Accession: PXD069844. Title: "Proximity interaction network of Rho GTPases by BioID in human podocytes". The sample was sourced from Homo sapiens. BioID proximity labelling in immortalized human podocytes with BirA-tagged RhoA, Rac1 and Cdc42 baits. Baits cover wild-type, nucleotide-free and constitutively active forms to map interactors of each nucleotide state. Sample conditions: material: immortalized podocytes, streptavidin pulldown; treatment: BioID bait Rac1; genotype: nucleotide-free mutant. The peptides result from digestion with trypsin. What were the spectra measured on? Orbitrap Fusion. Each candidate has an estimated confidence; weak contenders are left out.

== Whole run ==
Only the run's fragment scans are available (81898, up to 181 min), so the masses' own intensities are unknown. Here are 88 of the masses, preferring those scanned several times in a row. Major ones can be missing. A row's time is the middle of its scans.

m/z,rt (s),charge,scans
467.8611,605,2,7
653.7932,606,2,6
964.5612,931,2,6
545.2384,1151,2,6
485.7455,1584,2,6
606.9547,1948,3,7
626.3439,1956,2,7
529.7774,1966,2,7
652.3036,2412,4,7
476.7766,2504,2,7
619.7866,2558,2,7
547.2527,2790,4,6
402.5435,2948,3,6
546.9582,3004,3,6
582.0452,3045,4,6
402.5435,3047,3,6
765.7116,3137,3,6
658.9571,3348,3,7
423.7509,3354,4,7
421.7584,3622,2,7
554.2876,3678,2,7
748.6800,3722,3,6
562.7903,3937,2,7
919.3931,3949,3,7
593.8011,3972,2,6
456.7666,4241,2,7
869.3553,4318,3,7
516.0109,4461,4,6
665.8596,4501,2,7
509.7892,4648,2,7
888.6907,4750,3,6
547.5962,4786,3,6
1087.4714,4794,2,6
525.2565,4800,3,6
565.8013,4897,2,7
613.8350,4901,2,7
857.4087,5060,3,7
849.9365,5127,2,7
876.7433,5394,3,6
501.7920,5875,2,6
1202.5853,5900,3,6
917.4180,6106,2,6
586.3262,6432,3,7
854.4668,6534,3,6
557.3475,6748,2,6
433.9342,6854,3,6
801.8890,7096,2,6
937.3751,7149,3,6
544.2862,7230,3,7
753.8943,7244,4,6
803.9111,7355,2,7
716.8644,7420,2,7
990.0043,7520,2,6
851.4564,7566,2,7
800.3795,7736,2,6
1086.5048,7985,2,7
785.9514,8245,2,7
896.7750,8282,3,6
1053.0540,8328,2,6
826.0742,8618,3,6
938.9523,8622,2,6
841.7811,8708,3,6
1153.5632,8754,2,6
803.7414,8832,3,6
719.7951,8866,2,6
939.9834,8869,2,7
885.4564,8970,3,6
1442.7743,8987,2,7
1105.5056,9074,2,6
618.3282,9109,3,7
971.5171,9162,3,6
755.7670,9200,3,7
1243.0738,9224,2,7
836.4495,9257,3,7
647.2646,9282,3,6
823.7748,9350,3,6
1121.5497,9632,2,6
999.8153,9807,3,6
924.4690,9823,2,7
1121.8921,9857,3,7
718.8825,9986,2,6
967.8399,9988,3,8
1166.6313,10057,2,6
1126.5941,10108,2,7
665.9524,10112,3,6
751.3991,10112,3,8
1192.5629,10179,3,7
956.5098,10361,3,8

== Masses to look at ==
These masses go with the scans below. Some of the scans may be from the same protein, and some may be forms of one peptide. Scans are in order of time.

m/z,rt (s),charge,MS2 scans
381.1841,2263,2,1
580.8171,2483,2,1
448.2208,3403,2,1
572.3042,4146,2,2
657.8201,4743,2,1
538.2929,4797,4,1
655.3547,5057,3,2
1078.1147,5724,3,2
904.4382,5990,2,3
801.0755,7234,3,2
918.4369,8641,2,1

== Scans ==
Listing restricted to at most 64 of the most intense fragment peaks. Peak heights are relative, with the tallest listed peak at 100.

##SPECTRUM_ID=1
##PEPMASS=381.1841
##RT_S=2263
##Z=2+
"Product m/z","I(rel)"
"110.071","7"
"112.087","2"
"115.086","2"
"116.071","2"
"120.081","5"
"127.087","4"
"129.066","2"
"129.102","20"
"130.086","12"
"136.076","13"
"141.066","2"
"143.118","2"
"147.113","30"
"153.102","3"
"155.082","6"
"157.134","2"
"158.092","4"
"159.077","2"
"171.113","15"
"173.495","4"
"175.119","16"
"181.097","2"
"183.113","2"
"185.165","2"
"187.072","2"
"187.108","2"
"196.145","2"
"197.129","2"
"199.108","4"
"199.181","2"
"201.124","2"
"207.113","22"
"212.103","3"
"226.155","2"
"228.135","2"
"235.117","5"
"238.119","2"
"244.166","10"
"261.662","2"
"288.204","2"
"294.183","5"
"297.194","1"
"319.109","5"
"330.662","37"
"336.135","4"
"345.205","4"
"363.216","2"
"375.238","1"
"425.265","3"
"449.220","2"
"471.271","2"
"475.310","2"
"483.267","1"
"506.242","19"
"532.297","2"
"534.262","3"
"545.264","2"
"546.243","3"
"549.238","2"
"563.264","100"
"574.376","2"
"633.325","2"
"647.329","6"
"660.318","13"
Candidates, best first:
- TPGGLC[Carboxymethyl]R | 0.99
From: Inner nuclear membrane protein Man1 (LEMD3, Q9Y2U8)
Peak annotations: 112.087 imm(R-NH3); 127.087 internal PG-CO; 155.082 internal PG; 158.092 y1-NH3+; 171.113 a2+; 175.119 y1+; 181.097 b2-H2O+; 199.108 b2+; 212.103 internal PGG; 228.135 a3+; 238.119 b3-H2O+; 319.109 y2-NH3+; 330.662 y6++; 336.135 y2+; 449.220 y3+; 506.242 y4+; 563.264 y5+; 660.318 y6+

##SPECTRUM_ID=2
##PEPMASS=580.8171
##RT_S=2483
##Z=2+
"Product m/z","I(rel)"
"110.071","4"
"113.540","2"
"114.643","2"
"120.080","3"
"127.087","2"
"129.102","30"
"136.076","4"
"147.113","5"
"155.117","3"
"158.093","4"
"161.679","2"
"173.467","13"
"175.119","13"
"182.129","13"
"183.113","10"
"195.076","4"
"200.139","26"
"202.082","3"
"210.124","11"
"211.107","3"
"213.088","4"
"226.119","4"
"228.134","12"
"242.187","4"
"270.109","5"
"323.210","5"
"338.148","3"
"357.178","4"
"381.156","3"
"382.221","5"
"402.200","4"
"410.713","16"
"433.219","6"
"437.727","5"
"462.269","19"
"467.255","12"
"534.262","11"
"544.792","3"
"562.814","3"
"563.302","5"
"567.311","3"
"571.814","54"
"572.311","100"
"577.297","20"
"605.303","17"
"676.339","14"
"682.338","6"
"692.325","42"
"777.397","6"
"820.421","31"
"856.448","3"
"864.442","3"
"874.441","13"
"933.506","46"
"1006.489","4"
Candidates, best first:
- QVLKDDSLSR | 0.99
From: Inner nuclear membrane protein Man1 (LEMD3, Q9Y2U8)
Peak annotations: 158.093 y1-NH3+; 175.119 y1+; 200.139 a2+; 210.124 b2-H2O+; 211.107 b2-NH3+; 228.134 b2+; 242.187 internal LK; 323.210 b3-H2O+; 338.148 y6-NH3++; 402.200 y7-NH3++; 410.713 y7++; 462.269 y4+; 467.255 y8++; 567.311 b5-NH3+; 571.814 precursor-H2O++; 572.311 precursor-NH3++; 577.297 y5+; 682.338 b6-NH3+; 692.325 y6+; 820.421 y7+; 933.506 y8+

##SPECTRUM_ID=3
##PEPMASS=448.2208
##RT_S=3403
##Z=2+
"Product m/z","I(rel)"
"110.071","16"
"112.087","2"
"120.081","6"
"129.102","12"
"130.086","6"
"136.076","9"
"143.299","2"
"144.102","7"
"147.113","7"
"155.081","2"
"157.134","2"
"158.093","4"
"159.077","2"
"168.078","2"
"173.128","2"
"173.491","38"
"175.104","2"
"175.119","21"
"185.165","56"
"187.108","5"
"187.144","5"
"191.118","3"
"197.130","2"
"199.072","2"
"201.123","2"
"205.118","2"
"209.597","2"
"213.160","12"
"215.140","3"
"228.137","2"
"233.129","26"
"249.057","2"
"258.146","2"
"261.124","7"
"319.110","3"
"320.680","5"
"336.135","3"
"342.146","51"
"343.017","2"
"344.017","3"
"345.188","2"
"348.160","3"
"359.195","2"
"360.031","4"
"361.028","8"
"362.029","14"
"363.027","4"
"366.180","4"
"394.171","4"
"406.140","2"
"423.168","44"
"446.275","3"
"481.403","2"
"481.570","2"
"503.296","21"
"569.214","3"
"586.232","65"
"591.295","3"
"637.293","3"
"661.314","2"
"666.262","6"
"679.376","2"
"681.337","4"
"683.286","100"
Candidates, best first:
- LVPYSC[Carboxymethyl]R | 0.99
From: Inner nuclear membrane protein Man1 (LEMD3, Q9Y2U8)
Peak annotations: 112.087 imm(R-NH3); 136.076 imm(Y); 158.093 y1-NH3+; 175.119 y1+; 185.165 a2+; 197.130 internal VP; 213.160 b2+; 233.129 internal PY-CO; 249.057 internal SC[Carboxymethyl]; 261.124 internal PY; 319.110 y2-NH3+; 336.135 y2+; 342.146 y5++; 348.160 internal PYS; 406.140 y3-NH3+; 423.168 y3+; 586.232 y4+; 666.262 y5-NH3+; 683.286 y5+

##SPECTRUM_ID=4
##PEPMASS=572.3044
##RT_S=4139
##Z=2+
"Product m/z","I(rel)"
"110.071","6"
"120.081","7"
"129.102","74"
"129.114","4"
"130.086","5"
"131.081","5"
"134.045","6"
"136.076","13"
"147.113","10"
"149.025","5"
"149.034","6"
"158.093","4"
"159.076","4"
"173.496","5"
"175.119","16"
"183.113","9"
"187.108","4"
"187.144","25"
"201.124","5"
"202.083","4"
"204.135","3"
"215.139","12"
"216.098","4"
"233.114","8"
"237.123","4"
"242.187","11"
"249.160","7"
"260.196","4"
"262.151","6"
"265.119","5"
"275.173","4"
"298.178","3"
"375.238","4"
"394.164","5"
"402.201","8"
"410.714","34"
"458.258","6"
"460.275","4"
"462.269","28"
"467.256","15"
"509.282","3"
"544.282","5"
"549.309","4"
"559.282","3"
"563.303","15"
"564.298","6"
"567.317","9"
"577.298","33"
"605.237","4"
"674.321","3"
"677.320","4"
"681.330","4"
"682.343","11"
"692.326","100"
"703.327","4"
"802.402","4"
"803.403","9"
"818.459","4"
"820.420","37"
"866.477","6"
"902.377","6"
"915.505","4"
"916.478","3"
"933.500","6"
Against scan 2, this peptide measures about 17.03 Da lighter. The peaks in common include scan 2's y1+, y4+, y5+, y6+, y7+, y7++, y8+ and y8++.
Candidates, best first:
- [Gln->pyro-Glu]-QVLKDDSLSR | 0.99
From: Inner nuclear membrane protein Man1 (LEMD3, Q9Y2U8)
Peak annotations: 129.114 imm(R); 158.093 y1-NH3+; 175.119 y1+; 183.113 a2+; 201.124 internal SL; 242.187 internal LK; 262.151 y2+; 375.238 y3+; 402.201 y7-NH3++; 410.714 y7++; 462.269 y4+; 467.256 y8++; 549.309 b5-H2O+; 559.282 y5-H2O+; 563.303 precursor-H2O++; 567.317 b5+; 577.298 y5+; 674.321 y6-H2O+; 682.343 b6+; 692.326 y6+; 802.402 y7-H2O+; 820.420 y7+; 916.478 y8-NH3+; 933.500 y8+

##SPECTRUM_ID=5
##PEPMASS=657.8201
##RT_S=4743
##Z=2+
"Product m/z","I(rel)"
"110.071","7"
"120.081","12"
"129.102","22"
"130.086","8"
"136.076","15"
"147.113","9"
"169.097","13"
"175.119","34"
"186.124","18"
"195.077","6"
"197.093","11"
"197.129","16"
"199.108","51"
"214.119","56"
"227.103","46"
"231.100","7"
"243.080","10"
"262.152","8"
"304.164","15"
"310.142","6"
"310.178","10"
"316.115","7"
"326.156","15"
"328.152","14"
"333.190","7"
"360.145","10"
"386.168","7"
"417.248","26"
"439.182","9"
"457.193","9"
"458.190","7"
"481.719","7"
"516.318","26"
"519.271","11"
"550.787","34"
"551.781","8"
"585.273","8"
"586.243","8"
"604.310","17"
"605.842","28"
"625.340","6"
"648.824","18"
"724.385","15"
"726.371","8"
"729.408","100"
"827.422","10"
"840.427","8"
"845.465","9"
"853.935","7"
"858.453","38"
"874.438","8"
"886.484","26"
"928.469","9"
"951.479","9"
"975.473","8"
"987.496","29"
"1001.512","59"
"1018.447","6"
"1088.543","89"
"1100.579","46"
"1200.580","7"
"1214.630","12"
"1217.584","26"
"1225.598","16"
Candidates, best first:
- PETEEPLWASR | 0.99
From: Inner nuclear membrane protein Man1 (LEMD3, Q9Y2U8)
Peak annotations: 175.119 y1+; 199.108 a2+; 227.103 b2+; 231.100 internal ET; 262.152 y2+; 310.142 b3-H2O+; 328.152 b3+; 333.190 y3+; 360.145 internal ETE; 439.182 b4-H2O+; 457.193 b4+; 519.271 y4+; 586.243 b5+; 648.824 precursor-H2O++; 729.408 y6+; 858.453 y7+; 987.496 y8+; 1088.543 y9+; 1217.584 y10+

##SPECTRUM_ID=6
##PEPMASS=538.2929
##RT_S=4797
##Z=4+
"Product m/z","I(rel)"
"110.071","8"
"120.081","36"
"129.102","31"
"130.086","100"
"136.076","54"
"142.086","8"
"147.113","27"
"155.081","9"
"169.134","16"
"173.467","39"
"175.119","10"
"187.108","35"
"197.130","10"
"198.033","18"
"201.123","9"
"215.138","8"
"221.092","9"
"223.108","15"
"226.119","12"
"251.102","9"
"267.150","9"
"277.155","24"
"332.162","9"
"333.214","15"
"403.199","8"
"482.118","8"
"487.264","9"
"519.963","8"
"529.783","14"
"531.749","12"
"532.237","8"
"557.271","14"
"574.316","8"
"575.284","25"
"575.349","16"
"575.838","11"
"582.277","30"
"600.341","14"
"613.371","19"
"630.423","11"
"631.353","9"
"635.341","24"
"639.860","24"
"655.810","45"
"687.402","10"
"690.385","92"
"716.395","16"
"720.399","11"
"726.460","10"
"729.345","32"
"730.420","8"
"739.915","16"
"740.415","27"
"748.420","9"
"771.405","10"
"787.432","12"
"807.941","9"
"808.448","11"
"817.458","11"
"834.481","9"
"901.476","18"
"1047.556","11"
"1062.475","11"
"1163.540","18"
Candidates, best first:
- YGLSPGPVTESTRPVYLK[Carboxymethyl]K | 0.40
From: Inner nuclear membrane protein Man1 (LEMD3, Q9Y2U8), if the peptide is right
Peak annotations: 129.102 y1-H2O+; 130.086 y1-NH3+; 136.076 imm(Y); 147.113 y1+; 215.138 y3-NH3++; 221.092 b2+; 333.214 y2+; 403.199 b4-H2O+; 557.271 b6-H2O+; 575.284 b6+; 639.860 y10++; 690.385 y11++; 739.915 y12++; 740.415 y12++ M+1; 771.405 b8+; 807.941 y14-H2O++; 808.448 y14-NH3++

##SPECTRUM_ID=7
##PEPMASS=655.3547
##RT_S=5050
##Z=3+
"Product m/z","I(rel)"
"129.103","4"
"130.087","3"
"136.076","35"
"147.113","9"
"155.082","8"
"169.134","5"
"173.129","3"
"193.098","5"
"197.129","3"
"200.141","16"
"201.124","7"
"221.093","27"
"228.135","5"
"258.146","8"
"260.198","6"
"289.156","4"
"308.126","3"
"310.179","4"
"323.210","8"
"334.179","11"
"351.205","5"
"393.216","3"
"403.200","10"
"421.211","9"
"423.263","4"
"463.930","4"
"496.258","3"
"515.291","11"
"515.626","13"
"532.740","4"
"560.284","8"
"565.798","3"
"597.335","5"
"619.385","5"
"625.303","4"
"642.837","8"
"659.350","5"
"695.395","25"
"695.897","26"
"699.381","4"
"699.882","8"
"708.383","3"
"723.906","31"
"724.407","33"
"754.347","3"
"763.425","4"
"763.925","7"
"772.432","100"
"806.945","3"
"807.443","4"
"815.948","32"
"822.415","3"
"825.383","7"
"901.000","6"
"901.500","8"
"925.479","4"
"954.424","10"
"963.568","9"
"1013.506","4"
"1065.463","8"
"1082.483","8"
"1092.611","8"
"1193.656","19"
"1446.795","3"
Candidates, best first:
- YGLSPGPVTESTRPVYLK | 0.99
From: Inner nuclear membrane protein Man1 (LEMD3, Q9Y2U8)
Peak annotations: 129.103 y1-H2O+; 130.087 y1-NH3+; 136.076 imm(Y); 147.113 y1+; 155.082 internal PG; 169.134 internal PV-CO; 173.129 internal LS-CO; 193.098 a2+; 197.129 internal PV; 201.124 internal LS; 221.093 b2+; 258.146 internal GLS; 260.198 y2+; 334.179 b3+; 351.205 internal PGPV; 393.216 a4+; 403.200 b4-H2O+; 421.211 b4+; 423.263 y3+; 597.335 y10++; 619.385 y5+; 695.395 y12++; 695.897 y12++ M+1; 723.906 y13++; 724.407 y13++ M+1; 763.425 y14-H2O++; 763.925 y14-NH3++; 772.432 y14++; 806.945 y15-H2O++; 807.443 y15-NH3++; 815.948 y15++; 901.000 y17++; 901.500 y17++ M+1; 963.568 y8+; 1092.611 y9+; 1193.656 y10+; 1446.795 y13+
Likely co-fragmented peptide: NLQEAEEWYK [z=2] - 228.135 b2+; 310.179 y2+; 496.258 y3+; 625.303 y4+; 754.347 y5+; 825.383 y6+; 954.424 y7+; 1082.483 y8+

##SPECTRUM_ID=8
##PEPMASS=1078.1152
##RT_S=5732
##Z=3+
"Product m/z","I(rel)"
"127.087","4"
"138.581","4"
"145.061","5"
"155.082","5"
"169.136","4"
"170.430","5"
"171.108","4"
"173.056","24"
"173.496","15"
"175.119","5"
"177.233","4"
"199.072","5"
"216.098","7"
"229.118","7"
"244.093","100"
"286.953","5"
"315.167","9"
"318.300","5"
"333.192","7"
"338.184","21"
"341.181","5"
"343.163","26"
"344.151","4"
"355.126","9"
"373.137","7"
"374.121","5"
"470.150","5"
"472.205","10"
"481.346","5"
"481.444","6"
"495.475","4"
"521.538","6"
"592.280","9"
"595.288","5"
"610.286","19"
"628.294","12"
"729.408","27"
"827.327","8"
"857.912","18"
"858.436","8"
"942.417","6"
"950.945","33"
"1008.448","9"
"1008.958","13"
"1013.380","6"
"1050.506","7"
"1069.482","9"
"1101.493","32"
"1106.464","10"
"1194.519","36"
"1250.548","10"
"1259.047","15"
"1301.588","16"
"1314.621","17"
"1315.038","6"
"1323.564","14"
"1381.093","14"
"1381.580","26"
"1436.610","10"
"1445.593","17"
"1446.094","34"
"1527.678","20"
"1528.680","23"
Compared with scan 5, the neutral mass is about 1917.70 Da heavier. The peaks in common include that scan's y1+, y3+, y6+ and y7+.
Candidates, best first:
- DGAVEDEEGEGEDGEERDPETEEPLWASR | 0.99
From: Inner nuclear membrane protein Man1 (LEMD3, Q9Y2U8)
Peak annotations: 145.061 a2+; 173.056 b2+; 175.119 y1+; 216.098 a3+; 229.118 internal VE; 244.093 b3+; 315.167 a4+; 333.192 y3+; 343.163 b4+; 373.137 internal EGEG; 374.121 internal EDE; 472.205 b5+; 729.408 y6+; 857.912 y14++; 858.436 y7+; 942.417 y16-NH3++; 950.945 y16++; 1008.448 y17++; 1008.958 y17++ M+1; 1013.380 b10-H2O+; 1101.493 y19++; 1194.519 y21++; 1259.047 y22++; 1314.621 y11+; 1315.038 y23-NH3++; 1323.564 y23++; 1381.093 y24++; 1436.610 y25-H2O++; 1445.593 y25++; 1446.094 y25++ M+1

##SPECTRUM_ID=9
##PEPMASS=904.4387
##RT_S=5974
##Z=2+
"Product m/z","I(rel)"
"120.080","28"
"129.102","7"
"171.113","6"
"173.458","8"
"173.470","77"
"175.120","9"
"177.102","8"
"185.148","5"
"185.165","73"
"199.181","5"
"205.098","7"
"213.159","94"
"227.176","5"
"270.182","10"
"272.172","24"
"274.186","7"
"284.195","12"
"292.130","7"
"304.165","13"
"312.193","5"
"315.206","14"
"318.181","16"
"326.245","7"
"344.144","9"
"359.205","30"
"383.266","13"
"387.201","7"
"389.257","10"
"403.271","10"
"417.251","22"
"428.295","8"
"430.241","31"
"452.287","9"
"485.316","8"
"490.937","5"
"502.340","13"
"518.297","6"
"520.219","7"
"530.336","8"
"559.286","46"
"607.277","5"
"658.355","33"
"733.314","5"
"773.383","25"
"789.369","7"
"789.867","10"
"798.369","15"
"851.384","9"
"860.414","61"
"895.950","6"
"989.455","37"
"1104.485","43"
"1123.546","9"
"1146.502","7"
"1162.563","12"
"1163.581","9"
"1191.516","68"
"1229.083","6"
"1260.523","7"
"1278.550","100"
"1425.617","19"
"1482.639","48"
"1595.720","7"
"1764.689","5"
Candidates, best first:
- VLLGFSSDESDVEASPR | 0.99
From: Inner nuclear membrane protein Man1 (LEMD3, Q9Y2U8)
Peak annotations: 120.080 imm(F); 171.113 internal LG; 175.120 y1+; 177.102 internal GF-CO; 185.165 a2+; 199.181 internal LL-CO; 205.098 internal GF; 213.159 b2+; 227.176 internal LL; 272.172 y2+; 284.195 internal LLG; 292.130 internal GFS; 318.181 internal LGF; 326.245 b3+; 344.144 internal DVE; 359.205 y3+; 383.266 b4+; 430.241 y4+; 502.340 a5+; 530.336 b5+; 559.286 y5+; 658.355 y6+; 733.314 y14-NH3++; 773.383 y7+; 789.369 y15-H2O++; 789.867 y15-H2O++ M+1; 798.369 y15++; 860.414 y8+; 989.455 y9+; 1104.485 y10+; 1191.516 y11+; 1278.550 y12+; 1425.617 y13+; 1482.639 y14+; 1595.720 y15+

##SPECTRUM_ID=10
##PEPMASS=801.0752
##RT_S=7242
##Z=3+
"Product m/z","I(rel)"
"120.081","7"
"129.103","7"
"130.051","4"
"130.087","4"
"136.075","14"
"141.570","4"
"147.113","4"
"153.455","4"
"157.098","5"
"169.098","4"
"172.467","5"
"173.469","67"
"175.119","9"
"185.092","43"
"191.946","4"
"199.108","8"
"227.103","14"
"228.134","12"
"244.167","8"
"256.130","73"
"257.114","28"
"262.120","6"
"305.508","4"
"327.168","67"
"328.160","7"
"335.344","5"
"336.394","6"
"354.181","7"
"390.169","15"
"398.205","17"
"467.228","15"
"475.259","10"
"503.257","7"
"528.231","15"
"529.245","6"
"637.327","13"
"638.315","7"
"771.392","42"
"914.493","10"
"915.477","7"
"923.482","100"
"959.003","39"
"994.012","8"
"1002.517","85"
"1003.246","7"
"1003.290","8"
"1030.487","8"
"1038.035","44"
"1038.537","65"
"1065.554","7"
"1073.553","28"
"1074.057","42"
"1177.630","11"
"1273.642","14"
Candidates, best first:
- [Acetyl]-AAAAASAPQQLSDEELFSQLRR | 0.90
From: Inner nuclear membrane protein Man1 (LEMD3, Q9Y2U8)
Peak annotations: 120.081 imm(F); 157.098 a2+; 169.098 internal AP; 175.119 y1+; 185.092 b2+; 228.134 a3+; 256.130 b3+; 327.168 b4+; 354.181 internal PQQ; 398.205 b5+; 467.228 b6-H2O+; 638.315 y10-NH3++; 923.482 y15++; 959.003 y16++; 994.012 y17-NH3++; 1002.517 y17++; 1038.035 y18++; 1038.537 y18++ M+1; 1073.553 y19++; 1074.057 y19++ M+1; 1177.630 y9+

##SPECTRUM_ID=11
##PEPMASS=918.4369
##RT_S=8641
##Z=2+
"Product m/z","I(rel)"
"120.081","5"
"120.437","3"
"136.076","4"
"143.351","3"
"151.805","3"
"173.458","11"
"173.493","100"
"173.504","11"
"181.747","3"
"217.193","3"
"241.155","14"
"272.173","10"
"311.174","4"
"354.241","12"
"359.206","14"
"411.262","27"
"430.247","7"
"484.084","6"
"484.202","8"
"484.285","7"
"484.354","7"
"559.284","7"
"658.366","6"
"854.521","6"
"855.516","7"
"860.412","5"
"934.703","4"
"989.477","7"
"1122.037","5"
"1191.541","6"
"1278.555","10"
Against scan 9, this peptide measures about 28.00 Da heavier. Recurring here: that scan's y2+, y3+, y4+, y5+, y8+ and y12+. Shifted by that mass: scan 9's b2+ to 241.155, b3+ to 354.241, b4+ to 411.262.
Candidates, best first:
- [Formyl]-VLLGFSSDESDVEASPR | 0.90
From: Inner nuclear membrane protein Man1 (LEMD3, Q9Y2U8)
Peak annotations: 120.081 imm(F); 241.155 b2+; 272.173 y2+; 354.241 b3+; 359.206 y3+; 411.262 b4+; 430.247 y4+; 559.284 y5+; 860.412 y8+; 1278.555 y12+

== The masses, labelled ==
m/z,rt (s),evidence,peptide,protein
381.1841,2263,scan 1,TPGGLC[Carboxymethyl]R,LEMD3
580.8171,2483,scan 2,QVLKDDSLSR,LEMD3
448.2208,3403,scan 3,LVPYSC[Carboxymethyl]R,LEMD3
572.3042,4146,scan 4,[Gln->pyro-Glu]-QVLKDDSLSR,LEMD3
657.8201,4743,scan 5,PETEEPLWASR,LEMD3
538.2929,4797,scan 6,YGLSPGPVTESTRPVYLK[Carboxymethyl]K (only a guess),"LEMD3, if the peptide is right"
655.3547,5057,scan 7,YGLSPGPVTESTRPVYLK,LEMD3
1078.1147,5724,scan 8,DGAVEDEEGEGEDGEERDPETEEPLWASR,LEMD3
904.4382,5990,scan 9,VLLGFSSDESDVEASPR,LEMD3
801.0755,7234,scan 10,[Acetyl]-AAAAASAPQQLSDEELFSQLRR,LEMD3
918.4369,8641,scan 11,[Formyl]-VLLGFSSDESDVEASPR,LEMD3

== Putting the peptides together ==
- Scans 1, 2, 3, 4, 5, 7, 8, 9, 10 and 11: 8 peptides of Inner nuclear membrane protein Man1 (LEMD3, Q9Y2U8). These scans cover residues 2-41, 103-109, 135-151, 214-242, 249-255 and 274-283 of its 911 residues. Scan 6 may belong here too.